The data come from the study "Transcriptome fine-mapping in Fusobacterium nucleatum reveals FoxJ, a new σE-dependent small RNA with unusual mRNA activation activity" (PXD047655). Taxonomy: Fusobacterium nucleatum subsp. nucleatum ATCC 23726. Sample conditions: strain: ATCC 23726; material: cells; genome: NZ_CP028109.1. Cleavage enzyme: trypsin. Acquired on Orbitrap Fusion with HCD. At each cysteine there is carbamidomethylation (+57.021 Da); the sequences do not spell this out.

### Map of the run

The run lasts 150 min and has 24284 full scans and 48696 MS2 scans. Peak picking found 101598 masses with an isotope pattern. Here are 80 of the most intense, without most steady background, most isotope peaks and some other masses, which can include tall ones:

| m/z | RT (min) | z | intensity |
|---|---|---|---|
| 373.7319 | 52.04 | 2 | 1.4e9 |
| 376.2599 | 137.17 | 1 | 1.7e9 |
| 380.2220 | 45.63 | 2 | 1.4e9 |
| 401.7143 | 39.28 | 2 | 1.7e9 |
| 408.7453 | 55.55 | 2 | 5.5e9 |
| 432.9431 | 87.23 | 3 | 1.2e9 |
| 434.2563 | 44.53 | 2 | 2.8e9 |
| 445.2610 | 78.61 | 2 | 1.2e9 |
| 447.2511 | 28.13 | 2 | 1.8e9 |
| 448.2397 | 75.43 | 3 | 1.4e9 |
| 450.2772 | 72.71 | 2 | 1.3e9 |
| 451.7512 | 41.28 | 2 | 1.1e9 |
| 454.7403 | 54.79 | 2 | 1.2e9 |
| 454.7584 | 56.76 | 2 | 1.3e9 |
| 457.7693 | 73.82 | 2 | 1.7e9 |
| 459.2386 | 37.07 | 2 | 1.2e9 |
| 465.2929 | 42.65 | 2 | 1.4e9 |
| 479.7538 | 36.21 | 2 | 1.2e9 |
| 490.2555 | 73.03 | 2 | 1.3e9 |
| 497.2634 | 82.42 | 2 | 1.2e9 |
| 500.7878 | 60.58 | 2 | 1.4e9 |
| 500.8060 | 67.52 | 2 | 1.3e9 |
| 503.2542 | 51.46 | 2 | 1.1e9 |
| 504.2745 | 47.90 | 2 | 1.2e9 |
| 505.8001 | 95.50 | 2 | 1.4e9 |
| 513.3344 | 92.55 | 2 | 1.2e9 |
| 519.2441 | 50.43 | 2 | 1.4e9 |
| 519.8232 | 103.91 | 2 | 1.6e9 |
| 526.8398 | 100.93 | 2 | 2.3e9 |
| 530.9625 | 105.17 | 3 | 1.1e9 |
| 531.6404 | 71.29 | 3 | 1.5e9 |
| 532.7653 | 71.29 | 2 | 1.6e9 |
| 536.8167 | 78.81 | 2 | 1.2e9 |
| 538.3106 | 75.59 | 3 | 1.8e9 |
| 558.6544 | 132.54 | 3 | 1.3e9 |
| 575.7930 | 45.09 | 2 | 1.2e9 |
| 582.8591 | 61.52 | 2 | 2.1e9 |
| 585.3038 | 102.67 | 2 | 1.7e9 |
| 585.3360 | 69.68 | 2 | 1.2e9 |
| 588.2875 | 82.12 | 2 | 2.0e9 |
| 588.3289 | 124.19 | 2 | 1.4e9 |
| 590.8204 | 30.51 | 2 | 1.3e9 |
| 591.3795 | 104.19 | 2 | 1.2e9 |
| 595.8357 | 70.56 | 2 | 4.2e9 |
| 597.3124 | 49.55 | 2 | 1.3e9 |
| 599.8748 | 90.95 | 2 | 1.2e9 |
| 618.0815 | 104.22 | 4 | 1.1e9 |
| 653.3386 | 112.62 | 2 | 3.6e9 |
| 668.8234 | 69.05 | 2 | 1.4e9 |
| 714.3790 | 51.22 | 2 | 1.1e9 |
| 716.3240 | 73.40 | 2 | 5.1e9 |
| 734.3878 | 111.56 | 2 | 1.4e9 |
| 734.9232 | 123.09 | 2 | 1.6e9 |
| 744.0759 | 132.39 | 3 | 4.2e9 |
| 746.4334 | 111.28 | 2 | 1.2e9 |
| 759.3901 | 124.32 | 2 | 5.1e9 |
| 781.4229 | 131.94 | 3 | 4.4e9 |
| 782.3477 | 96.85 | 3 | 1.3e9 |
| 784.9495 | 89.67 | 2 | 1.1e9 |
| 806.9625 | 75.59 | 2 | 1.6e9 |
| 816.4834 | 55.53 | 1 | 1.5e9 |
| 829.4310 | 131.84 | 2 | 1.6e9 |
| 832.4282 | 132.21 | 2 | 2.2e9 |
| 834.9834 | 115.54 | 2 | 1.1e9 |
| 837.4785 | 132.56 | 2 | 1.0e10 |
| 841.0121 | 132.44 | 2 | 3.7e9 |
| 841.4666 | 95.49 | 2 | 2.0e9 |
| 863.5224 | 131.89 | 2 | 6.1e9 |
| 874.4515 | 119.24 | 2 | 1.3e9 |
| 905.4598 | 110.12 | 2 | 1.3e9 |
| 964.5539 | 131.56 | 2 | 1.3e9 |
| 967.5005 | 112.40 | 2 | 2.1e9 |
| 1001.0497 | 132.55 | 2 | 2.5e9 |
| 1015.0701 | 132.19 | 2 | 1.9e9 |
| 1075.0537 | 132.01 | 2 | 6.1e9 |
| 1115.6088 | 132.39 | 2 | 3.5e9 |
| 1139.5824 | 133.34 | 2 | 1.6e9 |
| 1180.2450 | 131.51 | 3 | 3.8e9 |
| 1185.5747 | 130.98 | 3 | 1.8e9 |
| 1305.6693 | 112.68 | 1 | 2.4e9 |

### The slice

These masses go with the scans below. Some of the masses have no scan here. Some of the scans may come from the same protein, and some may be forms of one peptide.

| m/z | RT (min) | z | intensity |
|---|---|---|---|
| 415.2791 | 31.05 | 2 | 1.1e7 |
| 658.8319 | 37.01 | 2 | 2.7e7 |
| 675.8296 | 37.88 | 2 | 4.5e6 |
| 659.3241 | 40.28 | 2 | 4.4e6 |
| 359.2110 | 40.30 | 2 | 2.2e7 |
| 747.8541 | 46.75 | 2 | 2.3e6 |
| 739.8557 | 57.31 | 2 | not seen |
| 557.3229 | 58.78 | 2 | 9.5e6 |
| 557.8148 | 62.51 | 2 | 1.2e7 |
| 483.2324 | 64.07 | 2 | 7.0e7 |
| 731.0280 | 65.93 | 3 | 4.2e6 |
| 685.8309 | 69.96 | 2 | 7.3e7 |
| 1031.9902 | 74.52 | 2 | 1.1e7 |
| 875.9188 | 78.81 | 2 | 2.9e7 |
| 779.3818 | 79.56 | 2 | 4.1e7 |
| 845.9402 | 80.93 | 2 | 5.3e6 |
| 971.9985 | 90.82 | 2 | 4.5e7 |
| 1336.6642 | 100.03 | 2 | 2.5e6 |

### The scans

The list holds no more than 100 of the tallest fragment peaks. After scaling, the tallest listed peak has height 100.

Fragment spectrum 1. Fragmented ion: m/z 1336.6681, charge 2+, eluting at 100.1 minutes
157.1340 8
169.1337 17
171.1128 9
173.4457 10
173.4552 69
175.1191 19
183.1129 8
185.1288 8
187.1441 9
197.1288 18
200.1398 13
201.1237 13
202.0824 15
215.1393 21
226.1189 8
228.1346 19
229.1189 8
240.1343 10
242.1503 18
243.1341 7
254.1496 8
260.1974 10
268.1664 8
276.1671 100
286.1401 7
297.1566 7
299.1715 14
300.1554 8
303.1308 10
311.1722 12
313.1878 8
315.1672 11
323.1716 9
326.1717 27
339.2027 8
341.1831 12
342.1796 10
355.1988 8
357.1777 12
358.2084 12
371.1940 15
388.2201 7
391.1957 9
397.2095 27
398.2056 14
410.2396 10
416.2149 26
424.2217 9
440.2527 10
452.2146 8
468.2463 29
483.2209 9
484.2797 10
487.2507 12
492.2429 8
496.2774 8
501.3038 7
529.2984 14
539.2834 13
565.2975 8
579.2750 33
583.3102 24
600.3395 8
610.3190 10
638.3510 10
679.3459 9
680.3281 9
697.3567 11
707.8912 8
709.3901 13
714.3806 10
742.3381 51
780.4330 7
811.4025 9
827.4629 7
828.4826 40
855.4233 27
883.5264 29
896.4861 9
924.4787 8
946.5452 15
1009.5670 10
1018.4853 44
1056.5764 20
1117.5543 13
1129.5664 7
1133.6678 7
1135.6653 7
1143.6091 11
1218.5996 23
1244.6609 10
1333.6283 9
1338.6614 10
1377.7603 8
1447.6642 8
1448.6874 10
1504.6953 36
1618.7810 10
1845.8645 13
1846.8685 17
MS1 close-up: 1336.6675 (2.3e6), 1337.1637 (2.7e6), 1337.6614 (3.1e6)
Top hit: ITSNIANINNLGNDTVYIYSTDTR
Estimated probability: 99%
From: Autotransporter domain-containing protein (HMPREF0397_1414, D5RDX9)
Labelled peaks: 175.12 -> y1, 187.14 -> a2, 197.13 -> b2-H2O, 215.14 -> b2, 276.17 -> y2, 297.16 -> internal SNI-H2O, 299.17 -> internal NIA, 303.13 -> internal TSN, 315.17 -> internal SNI, 342.18 -> internal NIN, 388.22 -> a4, 391.20 -> y3, 398.21 -> b4-H2O, 416.21 -> b4, 492.24 -> y4, 501.30 -> a5, 529.30 -> b5, 539.28 -> internal VYIY, 579.28 -> y5, 583.31 -> b6-NH3, 600.34 -> b6, 697.36 -> b7-NH3, 714.38 -> b7, 742.34 -> y6, 827.46 -> b8, 855.42 -> y7, 924.48 -> b9-NH3, 1018.49 -> y8, 1117.55 -> y9, 1218.60 -> y10, 1333.63 -> y11, 1447.66 -> y12, 1504.70 -> y13, 1845.86 -> y16, 1846.87 -> y16 M+1

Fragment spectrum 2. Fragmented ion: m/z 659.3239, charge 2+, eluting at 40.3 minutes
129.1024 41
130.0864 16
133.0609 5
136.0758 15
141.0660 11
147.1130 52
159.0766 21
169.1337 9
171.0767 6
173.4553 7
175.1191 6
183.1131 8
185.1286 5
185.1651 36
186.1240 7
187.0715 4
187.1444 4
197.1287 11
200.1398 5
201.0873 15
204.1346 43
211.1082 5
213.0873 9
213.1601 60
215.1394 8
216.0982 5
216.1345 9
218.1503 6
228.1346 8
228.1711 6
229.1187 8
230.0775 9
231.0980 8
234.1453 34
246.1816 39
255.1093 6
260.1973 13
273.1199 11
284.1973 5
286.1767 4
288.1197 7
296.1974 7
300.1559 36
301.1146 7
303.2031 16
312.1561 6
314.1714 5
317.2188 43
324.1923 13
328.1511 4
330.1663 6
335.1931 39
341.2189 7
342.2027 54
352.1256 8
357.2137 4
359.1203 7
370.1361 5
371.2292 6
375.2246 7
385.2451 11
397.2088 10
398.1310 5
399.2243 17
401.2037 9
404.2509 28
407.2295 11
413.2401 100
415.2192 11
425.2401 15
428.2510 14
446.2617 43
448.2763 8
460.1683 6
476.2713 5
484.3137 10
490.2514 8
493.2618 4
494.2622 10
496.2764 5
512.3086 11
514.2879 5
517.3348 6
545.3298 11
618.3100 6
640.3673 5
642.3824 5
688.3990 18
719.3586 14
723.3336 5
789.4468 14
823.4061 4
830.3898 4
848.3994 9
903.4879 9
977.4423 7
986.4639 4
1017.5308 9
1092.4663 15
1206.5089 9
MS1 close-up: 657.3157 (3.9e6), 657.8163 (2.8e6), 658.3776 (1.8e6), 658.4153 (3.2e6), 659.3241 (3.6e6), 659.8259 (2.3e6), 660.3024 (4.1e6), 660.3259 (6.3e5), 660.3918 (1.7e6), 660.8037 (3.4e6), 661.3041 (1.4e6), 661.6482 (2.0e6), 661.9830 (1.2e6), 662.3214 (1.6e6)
Top hit: GGN[+0.9840]ANNTGNITVGK
Estimated probability: 98%
From: Autotransporter domain-containing protein (HMPREF0397_1414, D5RDX9)
Labelled peaks: 129.10 -> y1-H2O, 130.09 -> y1-NH3, 147.11 -> y1, 186.12 -> y2-H2O, 204.13 -> y2, 230.08 -> b3, 273.12 -> a4, 286.18 -> y3-NH3, 301.11 -> b4, 303.20 -> y3, 398.13 -> b5-NH3, 404.25 -> y4, 517.33 -> y5, 688.40 -> y7, 789.45 -> y8, 903.49 -> y9, 1017.53 -> y10

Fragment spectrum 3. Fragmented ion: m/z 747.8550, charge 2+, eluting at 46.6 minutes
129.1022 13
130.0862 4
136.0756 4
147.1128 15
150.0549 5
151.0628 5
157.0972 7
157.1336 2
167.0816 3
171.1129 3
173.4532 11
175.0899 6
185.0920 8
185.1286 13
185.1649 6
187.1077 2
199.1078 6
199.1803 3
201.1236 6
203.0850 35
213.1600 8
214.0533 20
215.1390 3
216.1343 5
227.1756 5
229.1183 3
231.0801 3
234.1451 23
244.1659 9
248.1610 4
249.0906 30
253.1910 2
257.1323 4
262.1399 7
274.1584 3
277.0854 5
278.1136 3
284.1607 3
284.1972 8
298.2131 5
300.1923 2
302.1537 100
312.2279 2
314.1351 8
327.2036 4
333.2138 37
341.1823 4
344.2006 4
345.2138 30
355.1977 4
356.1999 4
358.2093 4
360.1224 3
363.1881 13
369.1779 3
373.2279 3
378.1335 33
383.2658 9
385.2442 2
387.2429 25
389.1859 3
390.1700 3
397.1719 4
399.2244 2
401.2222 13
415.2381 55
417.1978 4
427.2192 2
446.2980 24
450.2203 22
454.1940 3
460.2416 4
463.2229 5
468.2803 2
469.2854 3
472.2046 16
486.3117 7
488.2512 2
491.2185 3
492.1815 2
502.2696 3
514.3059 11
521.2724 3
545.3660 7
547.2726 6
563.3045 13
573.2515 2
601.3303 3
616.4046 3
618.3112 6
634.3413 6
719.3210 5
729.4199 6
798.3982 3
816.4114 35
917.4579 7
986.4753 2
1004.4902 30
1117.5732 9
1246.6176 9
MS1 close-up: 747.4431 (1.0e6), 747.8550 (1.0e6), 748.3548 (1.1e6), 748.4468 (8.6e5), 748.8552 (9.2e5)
Top hit: TM[+15.9949]EISTPTASDPTK
Estimated probability: 99%
From: Autotransporter domain-containing protein (HMPREF0397_1414, D5RDX9)
Labelled peaks: 129.10 -> y1-H2O, 130.09 -> y1-NH3, 147.11 -> y1, 185.09 -> b2-CH4SO, 231.08 -> b2-H2O, 248.16 -> y2, 249.09 -> b2, 314.14 -> b3-CH4SO, 327.20 -> y3-H2O, 345.21 -> y3, 360.12 -> b3-H2O, 378.13 -> b3, 390.17 -> internal M[+15.9949]EI, 399.22 -> internal ISTP, 427.22 -> b4-CH4SO, 460.24 -> y4, 463.22 -> a4, 472.20 -> internal PTASD, 491.22 -> b4, 547.27 -> y5, 618.31 -> y6, 798.40 -> y8-H2O, 816.41 -> y8, 917.46 -> y9, 986.48 -> y10-H2O, 1004.49 -> y10, 1117.57 -> y11, 1246.62 -> y12

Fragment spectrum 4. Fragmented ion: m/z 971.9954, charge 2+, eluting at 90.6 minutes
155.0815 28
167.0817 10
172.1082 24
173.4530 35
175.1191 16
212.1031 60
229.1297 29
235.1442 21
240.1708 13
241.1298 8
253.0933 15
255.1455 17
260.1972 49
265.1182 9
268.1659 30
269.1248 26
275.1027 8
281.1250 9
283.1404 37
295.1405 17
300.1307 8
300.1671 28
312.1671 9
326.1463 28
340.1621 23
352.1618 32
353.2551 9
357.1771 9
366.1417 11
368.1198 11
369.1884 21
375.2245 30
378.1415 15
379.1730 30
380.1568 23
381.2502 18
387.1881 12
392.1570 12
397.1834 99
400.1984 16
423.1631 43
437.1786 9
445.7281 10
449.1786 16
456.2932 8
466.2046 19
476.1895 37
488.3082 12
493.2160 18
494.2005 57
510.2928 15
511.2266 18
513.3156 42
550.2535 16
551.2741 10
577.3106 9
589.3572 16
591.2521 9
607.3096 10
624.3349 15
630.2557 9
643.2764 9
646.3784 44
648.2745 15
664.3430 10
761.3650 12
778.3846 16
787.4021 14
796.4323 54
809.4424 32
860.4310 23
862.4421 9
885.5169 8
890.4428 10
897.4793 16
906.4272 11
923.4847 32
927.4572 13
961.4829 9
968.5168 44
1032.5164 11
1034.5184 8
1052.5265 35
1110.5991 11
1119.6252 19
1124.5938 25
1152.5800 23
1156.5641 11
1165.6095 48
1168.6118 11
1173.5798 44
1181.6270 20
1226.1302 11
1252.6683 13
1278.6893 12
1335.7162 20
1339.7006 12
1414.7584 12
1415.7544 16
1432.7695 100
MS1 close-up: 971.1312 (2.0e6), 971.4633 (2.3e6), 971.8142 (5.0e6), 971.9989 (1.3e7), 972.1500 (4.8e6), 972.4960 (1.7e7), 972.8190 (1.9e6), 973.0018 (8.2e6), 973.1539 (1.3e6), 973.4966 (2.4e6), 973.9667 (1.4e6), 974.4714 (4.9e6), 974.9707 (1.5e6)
Top hit: GGPGGANPGIIENYGTLDIK
Estimated probability: 99%
From: Autotransporter domain-containing protein (HMPREF0397_1414, D5RDX9)
Labelled peaks: 212.10 -> b3, 241.13 -> a4, 260.20 -> y2, 268.17 -> internal PGI, 269.12 -> b4, 283.14 -> internal ANP, 300.13 -> internal GGAN, 326.15 -> b5, 340.16 -> internal GANP, 357.18 -> internal IEN, 369.19 -> a6, 375.22 -> y3, 379.17 -> b6-H2O, 381.25 -> internal PGII, 387.19 -> internal GTLD, 397.18 -> b6, 488.31 -> y4, 493.22 -> b7-H2O, 494.20 -> b7-NH3, 510.29 -> internal PGIIE, 511.23 -> b7, 589.36 -> y5, 591.25 -> b8-NH3, 624.33 -> internal PGIIEN, 646.38 -> y6, 648.27 -> b9-NH3, 761.37 -> b10-NH3, 778.38 -> b10, 809.44 -> y7, 923.48 -> y8, 1034.52 -> y9-H2O, 1052.53 -> y9, 1165.61 -> y10, 1278.69 -> y11, 1335.72 -> y12, 1414.76 -> y13-H2O, 1415.75 -> y13-NH3, 1432.77 -> y13

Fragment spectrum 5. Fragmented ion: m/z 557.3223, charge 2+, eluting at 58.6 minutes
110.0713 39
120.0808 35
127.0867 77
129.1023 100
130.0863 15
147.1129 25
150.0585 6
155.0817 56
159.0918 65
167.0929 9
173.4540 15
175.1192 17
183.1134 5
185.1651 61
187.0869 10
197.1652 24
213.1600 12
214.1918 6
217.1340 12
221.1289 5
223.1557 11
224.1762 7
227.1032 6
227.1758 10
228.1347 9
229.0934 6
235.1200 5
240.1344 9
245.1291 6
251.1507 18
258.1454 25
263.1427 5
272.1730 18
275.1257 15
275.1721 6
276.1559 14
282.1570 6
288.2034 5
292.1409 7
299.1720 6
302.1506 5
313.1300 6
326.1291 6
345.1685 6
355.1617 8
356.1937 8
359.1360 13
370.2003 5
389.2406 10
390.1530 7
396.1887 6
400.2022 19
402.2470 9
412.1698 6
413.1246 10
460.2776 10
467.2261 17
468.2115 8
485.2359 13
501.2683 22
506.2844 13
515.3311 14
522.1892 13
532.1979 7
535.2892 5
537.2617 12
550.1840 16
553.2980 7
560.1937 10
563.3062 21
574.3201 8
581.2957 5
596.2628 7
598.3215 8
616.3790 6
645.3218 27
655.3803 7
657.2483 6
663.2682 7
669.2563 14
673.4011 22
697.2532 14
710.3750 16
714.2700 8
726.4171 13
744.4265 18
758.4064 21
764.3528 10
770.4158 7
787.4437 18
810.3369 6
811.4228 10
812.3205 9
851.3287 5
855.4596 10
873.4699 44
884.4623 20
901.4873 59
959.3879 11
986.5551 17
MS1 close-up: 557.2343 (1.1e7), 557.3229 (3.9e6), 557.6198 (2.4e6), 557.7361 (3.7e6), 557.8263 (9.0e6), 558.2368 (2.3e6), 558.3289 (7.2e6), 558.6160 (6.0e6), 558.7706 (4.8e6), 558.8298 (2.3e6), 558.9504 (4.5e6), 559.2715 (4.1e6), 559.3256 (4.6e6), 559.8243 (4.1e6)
Top hit: VINNGTINLR
Estimated probability: 99%
From: Autotransporter domain-containing protein (HMPREF0397_1414, D5RDX9)
Labelled peaks: 175.12 -> y1, 185.17 -> a2, 213.16 -> b2, 288.20 -> y2, 402.25 -> y3, 515.33 -> y4, 616.38 -> y5, 673.40 -> y6, 770.42 -> y7-NH3, 787.44 -> y7, 884.46 -> y8-NH3, 901.49 -> y8
Probable co-eluting peptide: KIEGLNALEK (2+), giving 147.11 -> y1, 276.16 -> y2, 389.24 -> y3, 460.28 -> y4, 574.32 -> y5, 655.38 -> b6, 726.42 -> b7, 744.43 -> y7, 873.47 -> y8, 986.56 -> y9

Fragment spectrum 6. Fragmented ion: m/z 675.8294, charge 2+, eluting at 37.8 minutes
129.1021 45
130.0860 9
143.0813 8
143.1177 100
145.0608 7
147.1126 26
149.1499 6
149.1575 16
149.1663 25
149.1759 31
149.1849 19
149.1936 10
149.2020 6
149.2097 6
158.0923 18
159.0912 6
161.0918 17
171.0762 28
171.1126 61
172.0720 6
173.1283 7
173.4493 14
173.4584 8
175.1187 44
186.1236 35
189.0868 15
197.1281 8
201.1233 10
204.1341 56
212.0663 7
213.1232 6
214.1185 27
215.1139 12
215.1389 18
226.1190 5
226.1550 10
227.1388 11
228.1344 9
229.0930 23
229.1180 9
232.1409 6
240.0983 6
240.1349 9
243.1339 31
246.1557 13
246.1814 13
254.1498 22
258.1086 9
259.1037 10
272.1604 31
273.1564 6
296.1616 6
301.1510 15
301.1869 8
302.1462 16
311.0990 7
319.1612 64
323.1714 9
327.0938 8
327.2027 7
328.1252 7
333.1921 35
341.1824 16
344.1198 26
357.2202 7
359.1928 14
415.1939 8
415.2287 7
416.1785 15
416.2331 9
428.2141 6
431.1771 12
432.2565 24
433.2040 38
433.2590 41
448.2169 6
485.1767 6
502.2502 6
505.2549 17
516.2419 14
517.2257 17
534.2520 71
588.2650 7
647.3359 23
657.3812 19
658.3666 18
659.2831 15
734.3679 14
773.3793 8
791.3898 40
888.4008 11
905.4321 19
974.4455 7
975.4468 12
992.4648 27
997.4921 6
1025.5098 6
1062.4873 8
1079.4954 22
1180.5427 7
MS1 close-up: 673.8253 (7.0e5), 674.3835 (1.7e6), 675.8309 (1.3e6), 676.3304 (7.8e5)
Top hit: GLTSSNGSITNN[+0.9840]GK
Estimated probability: 99%
From: Autotransporter domain-containing protein (HMPREF0397_1414, D5RDX9)
Labelled peaks: 129.10 -> y1-H2O, 130.09 -> y1-NH3, 143.12 -> a2, 145.06 -> internal GS, 147.11 -> y1, 161.09 -> internal TS-CO, 171.08 -> internal TS-H2O, 171.11 -> b2, 172.07 -> internal NG, 173.13 -> internal SI-CO, 186.12 -> y2-H2O, 189.09 -> internal TS, 197.13 -> internal LT-H2O, 201.12 -> internal SI, 204.13 -> y2, 215.14 -> internal LT, 254.15 -> b3-H2O, 259.10 -> internal SNG, 272.16 -> b3, 301.15 -> y3-H2O, 319.16 -> y3, 341.18 -> b4-H2O, 359.19 -> b4, 415.19 -> y4-H2O, 416.18 -> y4-NH3, 428.21 -> b5-H2O, 433.20 -> y4, 516.24 -> y5-H2O, 517.23 -> y5-NH3, 534.25 -> y5, 647.34 -> y6, 734.37 -> y7, 773.38 -> y8-H2O, 791.39 -> y8, 888.40 -> y9-NH3, 905.43 -> y9, 974.45 -> y10-H2O, 975.45 -> y10-NH3, 992.46 -> y10, 1079.50 -> y11, 1180.54 -> y12

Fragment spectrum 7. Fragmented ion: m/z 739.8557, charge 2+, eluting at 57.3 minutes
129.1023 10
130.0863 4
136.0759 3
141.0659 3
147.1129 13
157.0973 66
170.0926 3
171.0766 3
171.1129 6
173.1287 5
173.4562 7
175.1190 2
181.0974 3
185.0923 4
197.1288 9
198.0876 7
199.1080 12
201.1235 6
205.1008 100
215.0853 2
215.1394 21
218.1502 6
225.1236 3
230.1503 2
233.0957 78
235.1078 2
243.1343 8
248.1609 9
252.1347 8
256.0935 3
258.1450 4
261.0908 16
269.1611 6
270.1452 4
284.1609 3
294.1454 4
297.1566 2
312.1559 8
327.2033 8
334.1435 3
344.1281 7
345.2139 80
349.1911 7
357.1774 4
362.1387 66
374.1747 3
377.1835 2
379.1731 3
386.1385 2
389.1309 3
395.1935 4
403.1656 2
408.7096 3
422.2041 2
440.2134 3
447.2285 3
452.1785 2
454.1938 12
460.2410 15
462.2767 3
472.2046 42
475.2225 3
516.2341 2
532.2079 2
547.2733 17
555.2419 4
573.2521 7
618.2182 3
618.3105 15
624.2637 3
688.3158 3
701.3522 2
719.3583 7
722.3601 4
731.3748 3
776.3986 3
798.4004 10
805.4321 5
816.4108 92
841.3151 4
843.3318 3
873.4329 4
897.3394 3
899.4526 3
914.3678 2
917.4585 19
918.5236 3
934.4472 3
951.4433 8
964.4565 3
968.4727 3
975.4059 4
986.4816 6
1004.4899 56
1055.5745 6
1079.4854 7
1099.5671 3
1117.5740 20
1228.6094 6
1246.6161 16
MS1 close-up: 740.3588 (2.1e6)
Compared with scan 3, this peptide measures about 16.00 Da lighter. Shared peaks include that scan's y4, y5, y6, y8, y9, y10, y11 and y12. Shifted by that mass: scan 3's b2 to 233.10, b3 to 362.14, b4 to 475.22.
Top hit: TMEISTPTASDPTK
Estimated probability: 99%
From: Autotransporter domain-containing protein (HMPREF0397_1414, D5RDX9)
Labelled peaks: 129.10 -> y1-H2O, 130.09 -> y1-NH3, 147.11 -> y1, 171.11 -> internal TP-CO, 173.13 -> internal IS-CO, 181.10 -> internal TP-H2O, 199.11 -> internal TP, 201.12 -> internal IS, 205.10 -> a2, 215.09 -> b2-H2O, 215.14 -> internal EI-CO, 225.12 -> internal EI-H2O, 230.15 -> y2-H2O, 233.10 -> b2, 243.13 -> internal EI, 248.16 -> y2, 252.13 -> internal PTA-H2O, 261.09 -> internal ME, 270.15 -> internal PTA, 327.20 -> y3-H2O, 334.14 -> a3, 344.13 -> b3-H2O, 345.21 -> y3, 357.18 -> internal PTAS, 362.14 -> b3, 374.17 -> internal MEI, 408.71 -> y8 2+, 447.23 -> a4, 460.24 -> y4, 472.20 -> internal PTASD, 475.22 -> b4, 547.27 -> y5, 618.31 -> y6, 701.35 -> y7-H2O, 719.36 -> y7, 798.40 -> y8-H2O, 816.41 -> y8, 899.45 -> y9-H2O, 917.46 -> y9, 986.48 -> y10-H2O, 1004.49 -> y10, 1099.57 -> y11-H2O, 1117.57 -> y11, 1228.61 -> y12-H2O, 1246.62 -> y12

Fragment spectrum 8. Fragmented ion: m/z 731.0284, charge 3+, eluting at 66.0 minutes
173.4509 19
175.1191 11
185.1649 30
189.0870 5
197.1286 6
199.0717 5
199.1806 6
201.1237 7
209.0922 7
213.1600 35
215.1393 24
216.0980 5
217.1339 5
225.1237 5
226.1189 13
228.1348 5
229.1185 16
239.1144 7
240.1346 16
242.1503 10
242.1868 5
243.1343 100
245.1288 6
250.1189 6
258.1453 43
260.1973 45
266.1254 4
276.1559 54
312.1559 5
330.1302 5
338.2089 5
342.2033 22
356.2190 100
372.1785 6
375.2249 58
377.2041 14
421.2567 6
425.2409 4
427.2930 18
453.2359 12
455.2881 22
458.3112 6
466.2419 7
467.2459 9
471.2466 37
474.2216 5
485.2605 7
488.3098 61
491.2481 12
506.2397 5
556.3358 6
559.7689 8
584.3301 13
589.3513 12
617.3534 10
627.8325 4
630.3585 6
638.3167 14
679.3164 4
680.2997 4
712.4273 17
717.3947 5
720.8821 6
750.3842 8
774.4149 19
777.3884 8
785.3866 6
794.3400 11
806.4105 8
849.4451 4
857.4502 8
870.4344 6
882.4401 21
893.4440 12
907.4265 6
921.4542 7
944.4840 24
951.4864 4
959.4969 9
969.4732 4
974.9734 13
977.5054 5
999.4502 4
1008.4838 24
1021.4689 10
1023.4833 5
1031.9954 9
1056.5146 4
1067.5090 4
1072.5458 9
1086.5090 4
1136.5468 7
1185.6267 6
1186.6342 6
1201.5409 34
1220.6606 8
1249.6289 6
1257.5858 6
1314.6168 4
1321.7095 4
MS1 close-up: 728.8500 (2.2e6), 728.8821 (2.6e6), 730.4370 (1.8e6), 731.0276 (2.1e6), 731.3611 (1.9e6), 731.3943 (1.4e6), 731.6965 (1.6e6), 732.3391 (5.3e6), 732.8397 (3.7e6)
Top hit: KNYGTDK[+14.0157]LNSSSPFFNTEK
Estimated probability: 85%
From: Autotransporter domain-containing protein (HMPREF0397_1414, D5RDX9)
Labelled peaks: 226.12 -> b2-NH3, 258.15 -> y2-H2O, 276.16 -> y2, 377.20 -> y3, 474.22 -> y4-NH3, 491.25 -> y4, 638.32 -> y5, 679.32 -> b6, 777.39 -> b14 2+, 785.39 -> y6, 882.44 -> y7, 893.44 -> y16 2+, 969.47 -> y8, 974.97 -> y17 2+, 1023.48 -> y18-NH3 2+, 1032.00 -> y18 2+, 1056.51 -> y9, 1257.59 -> y11

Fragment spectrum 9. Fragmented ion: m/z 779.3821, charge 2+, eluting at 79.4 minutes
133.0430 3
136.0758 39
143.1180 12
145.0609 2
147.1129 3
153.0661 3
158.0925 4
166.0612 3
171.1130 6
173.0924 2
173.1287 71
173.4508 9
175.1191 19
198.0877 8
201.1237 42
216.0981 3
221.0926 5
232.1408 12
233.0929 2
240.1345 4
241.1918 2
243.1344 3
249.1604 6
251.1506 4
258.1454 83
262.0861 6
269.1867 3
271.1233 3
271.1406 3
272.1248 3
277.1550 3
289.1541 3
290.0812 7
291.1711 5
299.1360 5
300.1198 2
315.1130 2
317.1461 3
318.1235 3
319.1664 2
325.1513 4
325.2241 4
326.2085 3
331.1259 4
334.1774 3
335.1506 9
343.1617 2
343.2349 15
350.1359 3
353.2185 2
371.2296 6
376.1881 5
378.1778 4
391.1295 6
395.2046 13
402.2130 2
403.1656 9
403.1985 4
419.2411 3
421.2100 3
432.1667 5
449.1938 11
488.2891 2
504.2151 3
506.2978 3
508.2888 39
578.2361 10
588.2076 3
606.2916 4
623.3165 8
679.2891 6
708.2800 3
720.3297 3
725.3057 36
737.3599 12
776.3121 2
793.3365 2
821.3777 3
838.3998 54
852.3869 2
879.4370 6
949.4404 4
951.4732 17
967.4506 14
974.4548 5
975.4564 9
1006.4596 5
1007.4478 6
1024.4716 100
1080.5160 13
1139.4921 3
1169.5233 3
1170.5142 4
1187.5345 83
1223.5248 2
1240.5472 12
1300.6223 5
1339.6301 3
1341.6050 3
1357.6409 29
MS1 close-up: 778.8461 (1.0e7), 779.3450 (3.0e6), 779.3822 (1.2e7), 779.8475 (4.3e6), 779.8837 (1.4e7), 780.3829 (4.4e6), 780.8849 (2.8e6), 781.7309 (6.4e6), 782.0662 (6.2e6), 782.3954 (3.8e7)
Top hit: SIGLYGETNDLYGR
Estimated probability: 99%
From: Autotransporter domain-containing protein (HMPREF0397_1414, D5RDX9)
Labelled peaks: 136.08 -> Y immonium, 143.12 -> internal IG-CO, 158.09 -> y1-NH3, 171.11 -> internal IG, 173.13 -> a2, 175.12 -> y1, 201.12 -> b2, 221.09 -> internal YG, 232.14 -> y2, 240.13 -> b3-H2O, 249.16 -> internal LY-CO, 258.15 -> b3, 277.16 -> internal LY, 331.13 -> internal TND, 334.18 -> internal GLY, 343.16 -> internal NDL, 343.23 -> a4, 350.14 -> internal YGE, 353.22 -> b4-H2O, 371.23 -> b4, 378.18 -> y3-NH3, 395.20 -> y3, 508.29 -> y4, 606.29 -> y5-NH3, 623.32 -> y5, 720.33 -> y6-NH3, 737.36 -> y6, 821.38 -> y7-NH3, 838.40 -> y7, 949.44 -> y8-H2O, 967.45 -> y8, 1006.46 -> y9-H2O, 1007.45 -> y9-NH3, 1024.47 -> y9, 1169.52 -> y10-H2O, 1170.51 -> y10-NH3, 1187.53 -> y10, 1300.62 -> y11, 1339.63 -> y12-H2O, 1357.64 -> y12
Probable co-eluting peptide: GSATCELIFENCR (2+), giving 145.06 -> b2, 216.10 -> b3, 317.15 -> b4, 335.15 -> y2, 449.19 -> y3, 578.24 -> y4, 725.31 -> y5, 951.47 -> y7, 1080.52 -> y8, 1240.55 -> y9

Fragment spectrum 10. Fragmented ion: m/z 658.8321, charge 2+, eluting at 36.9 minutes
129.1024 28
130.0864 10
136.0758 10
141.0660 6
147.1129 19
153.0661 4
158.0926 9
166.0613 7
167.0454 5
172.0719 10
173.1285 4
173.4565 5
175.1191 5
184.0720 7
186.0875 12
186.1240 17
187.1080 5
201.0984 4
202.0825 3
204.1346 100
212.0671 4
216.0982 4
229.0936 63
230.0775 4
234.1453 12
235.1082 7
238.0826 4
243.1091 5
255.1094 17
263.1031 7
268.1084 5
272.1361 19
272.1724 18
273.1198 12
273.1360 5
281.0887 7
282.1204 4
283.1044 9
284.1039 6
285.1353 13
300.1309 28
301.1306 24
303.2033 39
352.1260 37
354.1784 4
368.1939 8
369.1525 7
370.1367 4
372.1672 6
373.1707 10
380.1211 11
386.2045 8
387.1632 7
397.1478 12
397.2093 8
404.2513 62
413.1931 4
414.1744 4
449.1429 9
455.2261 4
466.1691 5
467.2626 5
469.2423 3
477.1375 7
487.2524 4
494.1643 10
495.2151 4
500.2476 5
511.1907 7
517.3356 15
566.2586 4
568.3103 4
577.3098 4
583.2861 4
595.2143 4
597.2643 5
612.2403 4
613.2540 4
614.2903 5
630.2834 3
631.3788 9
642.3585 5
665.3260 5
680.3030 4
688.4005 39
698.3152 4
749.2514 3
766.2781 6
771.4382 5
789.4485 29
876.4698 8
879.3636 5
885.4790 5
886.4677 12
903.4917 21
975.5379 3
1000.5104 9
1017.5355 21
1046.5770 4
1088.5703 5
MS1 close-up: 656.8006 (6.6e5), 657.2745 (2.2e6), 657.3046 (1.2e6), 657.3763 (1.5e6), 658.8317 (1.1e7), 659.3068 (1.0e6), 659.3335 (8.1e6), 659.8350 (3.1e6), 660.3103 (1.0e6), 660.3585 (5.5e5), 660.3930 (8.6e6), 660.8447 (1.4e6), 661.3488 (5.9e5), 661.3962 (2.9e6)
Against scan 2, this peptide measures about 0.98 Da lighter. Recurring here: that scan's y2, y3, y4, y5, y7, y8, y9 and y10. Moved by the same mass: scan 2's b3 to 229.09, b4 to 300.13.
Top hit: GGNANNTGNITVGK
Estimated probability: 99%
From: Autotransporter domain-containing protein (HMPREF0397_1414, D5RDX9)
Labelled peaks: 129.10 -> y1-H2O, 130.09 -> y1-NH3, 147.11 -> y1, 158.09 -> internal NA-CO, 172.07 -> internal GN, 186.09 -> internal NA, 186.12 -> y2-H2O, 187.11 -> y2-NH3, 201.10 -> a3, 204.13 -> y2, 212.07 -> b3-NH3, 216.10 -> internal NT, 229.09 -> b3, 243.11 -> internal GNA, 255.11 -> internal NTG-H2O, 272.14 -> a4, 273.12 -> internal NTG, 282.12 -> b4-H2O, 283.10 -> b4-NH3, 300.13 -> b4, 303.20 -> y3, 386.20 -> internal TGNI, 387.16 -> internal NNTG, 397.15 -> b5-NH3, 404.25 -> y4, 414.17 -> b5, 511.19 -> b6-NH3, 517.34 -> y5, 612.24 -> b7-NH3, 631.38 -> y6, 688.40 -> y7, 771.44 -> y8-H2O, 789.45 -> y8, 885.48 -> y9-H2O, 886.47 -> y9-NH3, 903.49 -> y9, 1000.51 -> y10-NH3, 1017.54 -> y10, 1088.57 -> y11

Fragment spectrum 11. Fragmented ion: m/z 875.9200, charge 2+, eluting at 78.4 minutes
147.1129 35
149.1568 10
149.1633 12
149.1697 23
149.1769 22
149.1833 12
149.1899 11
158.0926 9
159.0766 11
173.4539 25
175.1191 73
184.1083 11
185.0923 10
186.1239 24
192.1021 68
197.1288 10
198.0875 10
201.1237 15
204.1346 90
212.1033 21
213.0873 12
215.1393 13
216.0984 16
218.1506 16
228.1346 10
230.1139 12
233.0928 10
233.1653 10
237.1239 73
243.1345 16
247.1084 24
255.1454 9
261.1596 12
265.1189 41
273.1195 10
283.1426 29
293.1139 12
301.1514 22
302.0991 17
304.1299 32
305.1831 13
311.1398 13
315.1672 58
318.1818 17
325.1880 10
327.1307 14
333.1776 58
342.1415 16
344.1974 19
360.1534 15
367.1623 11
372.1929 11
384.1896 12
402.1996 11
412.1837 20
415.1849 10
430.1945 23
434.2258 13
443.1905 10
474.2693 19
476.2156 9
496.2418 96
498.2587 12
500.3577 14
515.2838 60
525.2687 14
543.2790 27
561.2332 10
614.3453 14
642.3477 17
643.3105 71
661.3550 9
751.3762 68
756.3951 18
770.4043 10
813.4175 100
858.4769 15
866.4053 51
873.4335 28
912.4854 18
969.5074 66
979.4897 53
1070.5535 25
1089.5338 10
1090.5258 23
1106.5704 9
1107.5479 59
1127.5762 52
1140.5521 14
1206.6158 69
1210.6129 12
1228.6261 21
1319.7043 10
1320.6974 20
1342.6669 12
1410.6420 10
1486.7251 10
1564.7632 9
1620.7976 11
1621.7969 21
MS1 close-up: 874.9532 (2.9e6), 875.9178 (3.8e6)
Top hit: YTGSNTGTGVGLFYEGK
Estimated probability: 99%
From: Autotransporter domain-containing protein (HMPREF0397_1414, D5RDX9)
Labelled peaks: 147.11 -> y1, 186.12 -> y2-H2O, 198.09 -> internal GTG-H2O, 204.13 -> y2, 216.10 -> internal GTG, 237.12 -> a2, 247.11 -> b2-H2O, 265.12 -> b2, 273.12 -> internal NTG, 304.13 -> b3-H2O, 315.17 -> y3-H2O, 318.18 -> internal GLF, 333.18 -> y3, 360.15 -> internal TGSN, 496.24 -> y4, 643.31 -> y5, 756.40 -> y6, 813.42 -> y7, 912.49 -> y8, 969.51 -> y9, 1070.55 -> y10, 1090.53 -> b12-H2O, 1127.58 -> y11, 1210.61 -> y12-H2O, 1228.63 -> y12, 1342.67 -> y13, 1486.73 -> y15

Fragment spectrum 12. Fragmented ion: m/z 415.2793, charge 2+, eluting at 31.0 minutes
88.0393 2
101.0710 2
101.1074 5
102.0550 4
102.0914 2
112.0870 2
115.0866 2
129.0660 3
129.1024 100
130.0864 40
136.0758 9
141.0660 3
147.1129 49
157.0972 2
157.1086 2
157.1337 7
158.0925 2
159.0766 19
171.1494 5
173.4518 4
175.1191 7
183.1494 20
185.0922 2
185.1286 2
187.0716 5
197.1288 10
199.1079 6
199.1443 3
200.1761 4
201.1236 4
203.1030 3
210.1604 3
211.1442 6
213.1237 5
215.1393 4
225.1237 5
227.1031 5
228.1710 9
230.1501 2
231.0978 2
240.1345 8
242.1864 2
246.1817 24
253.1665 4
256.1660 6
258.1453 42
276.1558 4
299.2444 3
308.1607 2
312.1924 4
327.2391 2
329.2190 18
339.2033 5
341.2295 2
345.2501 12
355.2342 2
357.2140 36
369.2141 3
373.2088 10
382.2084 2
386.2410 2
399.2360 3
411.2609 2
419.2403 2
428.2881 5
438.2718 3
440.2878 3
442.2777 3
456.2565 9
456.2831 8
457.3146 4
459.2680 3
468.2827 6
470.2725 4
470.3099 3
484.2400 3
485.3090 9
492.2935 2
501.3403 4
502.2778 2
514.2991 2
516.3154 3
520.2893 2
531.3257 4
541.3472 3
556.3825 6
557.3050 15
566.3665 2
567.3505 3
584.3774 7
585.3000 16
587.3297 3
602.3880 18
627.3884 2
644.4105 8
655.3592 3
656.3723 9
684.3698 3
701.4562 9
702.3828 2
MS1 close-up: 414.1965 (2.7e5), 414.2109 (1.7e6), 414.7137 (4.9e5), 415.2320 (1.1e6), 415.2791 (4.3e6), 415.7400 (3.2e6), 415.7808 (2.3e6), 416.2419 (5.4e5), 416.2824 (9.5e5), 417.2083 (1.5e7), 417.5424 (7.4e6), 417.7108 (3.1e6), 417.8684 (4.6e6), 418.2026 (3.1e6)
Top hit: KVTGVVVK
Estimated probability: 99%
From: Autotransporter domain-containing protein (HMPREF0397_1414, D5RDX9)
Labelled peaks: 101.11 -> a1, 129.10 -> y1-H2O, 130.09 -> y1-NH3, 147.11 -> y1, 200.18 -> a2, 210.16 -> b2-H2O, 211.14 -> b2-NH3, 228.17 -> b2, 240.13 -> internal VTG-H2O, 246.18 -> y2, 256.17 -> internal GVV, 258.15 -> internal VTG, 312.19 -> b3-NH3, 327.24 -> y3-H2O, 329.22 -> b3, 345.25 -> y3, 355.23 -> internal GVVV, 357.21 -> internal VTGV, 369.21 -> b4-NH3, 386.24 -> b4, 457.31 -> a5, 468.28 -> b5-NH3, 485.31 -> b5, 501.34 -> y5, 556.38 -> a6, 566.37 -> b6-H2O, 567.35 -> b6-NH3, 584.38 -> b6, 602.39 -> y6, 701.46 -> y7
Probable co-eluting peptide: DALREVK (2+), giving 187.07 -> b2, 456.26 -> b4, 531.33 -> y4, 585.30 -> b5, 644.41 -> y5, 684.37 -> b6

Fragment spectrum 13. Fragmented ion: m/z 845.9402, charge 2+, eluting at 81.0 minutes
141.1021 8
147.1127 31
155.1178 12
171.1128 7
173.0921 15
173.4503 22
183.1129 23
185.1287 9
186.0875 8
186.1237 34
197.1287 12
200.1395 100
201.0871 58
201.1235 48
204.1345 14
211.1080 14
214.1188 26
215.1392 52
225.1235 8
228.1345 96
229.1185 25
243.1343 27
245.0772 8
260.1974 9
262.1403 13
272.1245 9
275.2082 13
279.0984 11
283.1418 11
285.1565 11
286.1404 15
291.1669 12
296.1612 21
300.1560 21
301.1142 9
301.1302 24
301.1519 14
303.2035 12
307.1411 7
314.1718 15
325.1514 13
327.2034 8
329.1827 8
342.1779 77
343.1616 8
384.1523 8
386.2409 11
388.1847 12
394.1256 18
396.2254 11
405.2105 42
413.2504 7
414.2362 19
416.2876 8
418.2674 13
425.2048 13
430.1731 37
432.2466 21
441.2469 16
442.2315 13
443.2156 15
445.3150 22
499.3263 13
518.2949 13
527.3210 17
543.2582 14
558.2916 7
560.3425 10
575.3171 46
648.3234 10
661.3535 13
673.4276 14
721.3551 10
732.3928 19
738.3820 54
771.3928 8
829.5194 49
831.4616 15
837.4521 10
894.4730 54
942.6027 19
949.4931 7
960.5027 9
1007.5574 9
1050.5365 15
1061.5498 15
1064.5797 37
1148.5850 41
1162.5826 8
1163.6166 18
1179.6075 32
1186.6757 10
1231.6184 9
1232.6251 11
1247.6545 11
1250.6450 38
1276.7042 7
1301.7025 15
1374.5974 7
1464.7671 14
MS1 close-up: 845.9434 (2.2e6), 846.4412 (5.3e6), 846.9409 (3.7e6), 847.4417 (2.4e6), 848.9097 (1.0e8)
Top hit: NINVAN[+0.9840]GIGVYGINGSK
Estimated probability: 98%
From: Autotransporter domain-containing protein (HMPREF0397_1414, D5RDX9)
Labelled peaks: 147.11 -> y1, 200.14 -> a2, 211.11 -> b2-NH3, 228.13 -> b2, 285.16 -> internal NVA, 286.14 -> internal VAN[+0.9840], 291.17 -> y3, 325.15 -> b3-NH3, 327.20 -> internal INV, 342.18 -> b3, 343.16 -> internal VAN[+0.9840]G, 388.18 -> y4-NH3, 405.21 -> y4, 413.25 -> a4, 441.25 -> b4, 518.29 -> y5, 558.29 -> y6-NH3, 575.32 -> y6, 721.36 -> y7-NH3, 738.38 -> y7, 837.45 -> y8, 894.47 -> y9, 1007.56 -> y10, 1064.58 -> y11, 1162.58 -> y12-NH3, 1179.61 -> y12, 1232.63 -> y13-H2O, 1250.65 -> y13

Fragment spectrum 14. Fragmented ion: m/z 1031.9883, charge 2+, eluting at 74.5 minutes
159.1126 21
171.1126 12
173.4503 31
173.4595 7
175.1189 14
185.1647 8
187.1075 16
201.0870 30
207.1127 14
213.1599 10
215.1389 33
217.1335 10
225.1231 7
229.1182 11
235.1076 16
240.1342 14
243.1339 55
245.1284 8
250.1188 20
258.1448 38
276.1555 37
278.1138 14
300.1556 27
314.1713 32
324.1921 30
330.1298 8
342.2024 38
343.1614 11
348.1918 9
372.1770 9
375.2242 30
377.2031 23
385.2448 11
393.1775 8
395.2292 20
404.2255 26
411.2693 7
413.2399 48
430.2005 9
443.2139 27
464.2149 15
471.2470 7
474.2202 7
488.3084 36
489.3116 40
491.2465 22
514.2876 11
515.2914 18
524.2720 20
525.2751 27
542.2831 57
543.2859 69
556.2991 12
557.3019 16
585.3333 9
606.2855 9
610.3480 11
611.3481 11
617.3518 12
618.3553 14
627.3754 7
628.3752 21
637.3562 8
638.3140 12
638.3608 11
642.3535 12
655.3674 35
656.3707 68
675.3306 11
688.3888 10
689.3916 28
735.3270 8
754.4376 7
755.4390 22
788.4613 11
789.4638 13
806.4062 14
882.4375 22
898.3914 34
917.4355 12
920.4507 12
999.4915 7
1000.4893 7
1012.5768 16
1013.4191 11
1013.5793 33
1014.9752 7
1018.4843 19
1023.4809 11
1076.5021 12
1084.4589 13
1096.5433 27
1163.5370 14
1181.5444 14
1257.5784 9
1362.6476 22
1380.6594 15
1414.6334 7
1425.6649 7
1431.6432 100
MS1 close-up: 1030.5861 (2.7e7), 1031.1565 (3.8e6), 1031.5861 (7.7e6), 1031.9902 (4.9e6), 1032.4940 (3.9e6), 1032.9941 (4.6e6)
Top hit: no confident match

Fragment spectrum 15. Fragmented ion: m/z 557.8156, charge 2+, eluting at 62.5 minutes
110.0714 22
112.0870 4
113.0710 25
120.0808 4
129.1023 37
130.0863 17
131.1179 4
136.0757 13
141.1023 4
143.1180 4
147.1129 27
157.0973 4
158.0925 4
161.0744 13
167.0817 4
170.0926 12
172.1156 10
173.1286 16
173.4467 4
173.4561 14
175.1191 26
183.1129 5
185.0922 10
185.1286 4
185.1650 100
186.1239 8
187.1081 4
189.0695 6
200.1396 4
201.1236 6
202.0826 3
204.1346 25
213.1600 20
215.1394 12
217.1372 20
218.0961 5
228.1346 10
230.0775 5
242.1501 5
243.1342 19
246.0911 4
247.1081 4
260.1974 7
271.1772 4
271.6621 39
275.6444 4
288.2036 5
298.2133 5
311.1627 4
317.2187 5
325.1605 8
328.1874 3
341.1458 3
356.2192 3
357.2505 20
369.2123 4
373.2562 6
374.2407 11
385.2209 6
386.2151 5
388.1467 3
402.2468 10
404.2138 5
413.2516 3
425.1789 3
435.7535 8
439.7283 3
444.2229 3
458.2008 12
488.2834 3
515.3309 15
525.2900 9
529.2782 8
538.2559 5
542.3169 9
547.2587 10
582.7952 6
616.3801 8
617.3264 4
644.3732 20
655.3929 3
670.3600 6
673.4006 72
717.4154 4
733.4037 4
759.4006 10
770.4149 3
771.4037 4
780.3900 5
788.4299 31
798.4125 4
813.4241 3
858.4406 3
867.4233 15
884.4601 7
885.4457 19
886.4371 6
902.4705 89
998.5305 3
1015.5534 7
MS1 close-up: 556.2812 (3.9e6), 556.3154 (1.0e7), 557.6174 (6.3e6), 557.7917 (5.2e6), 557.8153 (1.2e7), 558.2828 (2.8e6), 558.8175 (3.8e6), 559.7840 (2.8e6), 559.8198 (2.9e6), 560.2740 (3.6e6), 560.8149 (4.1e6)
Compared with scan 5, the neutral mass is about 0.99 Da heavier. The peaks in common include scan 5's b2, y1, y2, y3, y4, y5 and y6. Shifted by that mass: that scan's y7 to 788.43, y8 to 902.47.
Top hit: VINN[+0.9840]GTINLR
Estimated probability: 99%
From: Autotransporter domain-containing protein (HMPREF0397_1414, D5RDX9)
Labelled peaks: 112.09 -> R-NH3 immonium, 158.09 -> y1-NH3, 175.12 -> y1, 185.17 -> a2, 213.16 -> b2, 271.18 -> y2-NH3, 288.20 -> y2, 385.22 -> y3-NH3, 388.15 -> internal NN[+0.9840]GT, 402.25 -> y3, 515.33 -> y4, 616.38 -> y5, 655.39 -> y6-H2O, 673.40 -> y6, 770.41 -> y7-H2O, 771.40 -> y7-NH3, 788.43 -> y7, 884.46 -> y8-H2O, 885.45 -> y8-NH3, 902.47 -> y8, 998.53 -> y9-NH3, 1015.55 -> y9

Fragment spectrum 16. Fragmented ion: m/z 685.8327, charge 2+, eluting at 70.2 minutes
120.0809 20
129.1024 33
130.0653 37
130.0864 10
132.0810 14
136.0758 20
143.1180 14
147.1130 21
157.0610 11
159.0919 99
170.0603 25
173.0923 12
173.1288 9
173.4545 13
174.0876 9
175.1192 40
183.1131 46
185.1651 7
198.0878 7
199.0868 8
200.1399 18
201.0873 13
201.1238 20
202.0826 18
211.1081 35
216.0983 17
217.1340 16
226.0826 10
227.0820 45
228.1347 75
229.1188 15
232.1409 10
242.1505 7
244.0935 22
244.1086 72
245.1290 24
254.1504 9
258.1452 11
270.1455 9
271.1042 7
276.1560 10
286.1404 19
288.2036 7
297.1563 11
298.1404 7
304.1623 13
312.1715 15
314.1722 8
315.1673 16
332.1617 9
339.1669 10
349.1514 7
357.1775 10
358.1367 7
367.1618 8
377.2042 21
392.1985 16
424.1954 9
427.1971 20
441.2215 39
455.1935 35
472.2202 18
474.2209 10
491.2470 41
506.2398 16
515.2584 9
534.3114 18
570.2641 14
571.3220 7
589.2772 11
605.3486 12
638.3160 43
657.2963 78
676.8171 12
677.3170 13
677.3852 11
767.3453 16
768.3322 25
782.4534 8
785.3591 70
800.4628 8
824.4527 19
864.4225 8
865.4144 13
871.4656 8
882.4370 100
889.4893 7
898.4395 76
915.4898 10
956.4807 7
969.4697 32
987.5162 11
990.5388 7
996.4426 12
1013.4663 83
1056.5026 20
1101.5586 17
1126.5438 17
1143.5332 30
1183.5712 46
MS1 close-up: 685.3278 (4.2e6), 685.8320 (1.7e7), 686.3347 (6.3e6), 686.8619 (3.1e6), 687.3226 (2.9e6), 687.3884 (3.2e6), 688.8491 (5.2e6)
Against scan 8, the neutral mass is about 820.41 Da lighter. Shared peaks include that scan's y2, y3, y4, y5, y7, y8 and y9.
Top hit: LNSSSPFFNTEK
Estimated probability: 99%
From: Autotransporter domain-containing protein (HMPREF0397_1414, D5RDX9)
Labelled peaks: 120.08 -> F immonium, 129.10 -> y1-H2O, 130.09 -> y1-NH3, 147.11 -> y1, 200.14 -> a2, 211.11 -> b2-NH3, 228.13 -> b2, 258.15 -> y2-H2O, 276.16 -> y2, 297.16 -> b3-H2O, 298.14 -> b3-NH3, 315.17 -> b3, 332.16 -> internal SPF, 377.20 -> y3, 392.20 -> internal PFF, 474.22 -> y4-NH3, 491.25 -> y4, 506.24 -> internal PFFN, 638.32 -> y5, 677.32 -> precursor-NH3 2+, 864.42 -> y7-H2O, 865.41 -> y7-NH3, 882.44 -> y7, 969.47 -> y8, 1056.50 -> y9, 1143.53 -> y10
Probable co-eluting peptide: WGIDLQSEHER (2+), giving 175.12 -> y1, 244.11 -> b2, 304.16 -> y2, 441.22 -> y3, 472.22 -> b4, 570.26 -> y4, 657.30 -> y5, 785.36 -> y6, 898.44 -> y7, 1013.47 -> y8, 1126.54 -> y9, 1183.57 -> y10

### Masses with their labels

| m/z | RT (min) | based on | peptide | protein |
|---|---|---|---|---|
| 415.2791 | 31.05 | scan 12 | KVTGVVVK | Autotransporter domain-containing protein (D5RDX9) |
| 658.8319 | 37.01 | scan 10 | GGNANNTGNITVGK | Autotransporter domain-containing protein (D5RDX9) |
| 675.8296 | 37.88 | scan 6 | GLTSSNGSITNN[+0.9840]GK | Autotransporter domain-containing protein (D5RDX9) |
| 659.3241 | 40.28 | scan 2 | GGN[+0.9840]ANNTGNITVGK | Autotransporter domain-containing protein (D5RDX9) |
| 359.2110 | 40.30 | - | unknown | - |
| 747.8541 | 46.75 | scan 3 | TM[+15.9949]EISTPTASDPTK | Autotransporter domain-containing protein (D5RDX9) |
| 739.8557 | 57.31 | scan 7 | TMEISTPTASDPTK | Autotransporter domain-containing protein (D5RDX9) |
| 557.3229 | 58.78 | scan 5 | VINNGTINLR | Autotransporter domain-containing protein (D5RDX9) |
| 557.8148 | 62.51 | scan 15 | VINN[+0.9840]GTINLR | Autotransporter domain-containing protein (D5RDX9) |
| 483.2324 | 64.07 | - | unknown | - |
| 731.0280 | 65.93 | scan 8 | KNYGTDK[+14.0157]LNSSSPFFNTEK | Autotransporter domain-containing protein (D5RDX9) |
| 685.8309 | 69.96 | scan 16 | LNSSSPFFNTEK | Autotransporter domain-containing protein (D5RDX9) |
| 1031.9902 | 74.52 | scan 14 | unknown | - |
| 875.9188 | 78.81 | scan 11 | YTGSNTGTGVGLFYEGK | Autotransporter domain-containing protein (D5RDX9) |
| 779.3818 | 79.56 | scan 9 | SIGLYGETNDLYGR | Autotransporter domain-containing protein (D5RDX9) |
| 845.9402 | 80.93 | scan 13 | NINVAN[+0.9840]GIGVYGINGSK | Autotransporter domain-containing protein (D5RDX9) |
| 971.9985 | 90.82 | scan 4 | GGPGGANPGIIENYGTLDIK | Autotransporter domain-containing protein (D5RDX9) |
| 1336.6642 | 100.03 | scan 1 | ITSNIANINNLGNDTVYIYSTDTR | Autotransporter domain-containing protein (D5RDX9) |

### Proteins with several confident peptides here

- Scans 1, 2, 3, 4, 5, 6, 7, 8, 9, 10, 11, 12, 13, 15 and 16: 12 peptides of Autotransporter domain-containing protein (HMPREF0397_1414, D5RDX9). These scans cover residues 1202-1218, 1246-1264, 1281-1308, 1388-1404, 1585-1608, 1655-1682, 1733-1742, 1772-1779 and 1804-1823 of its 2072 residues.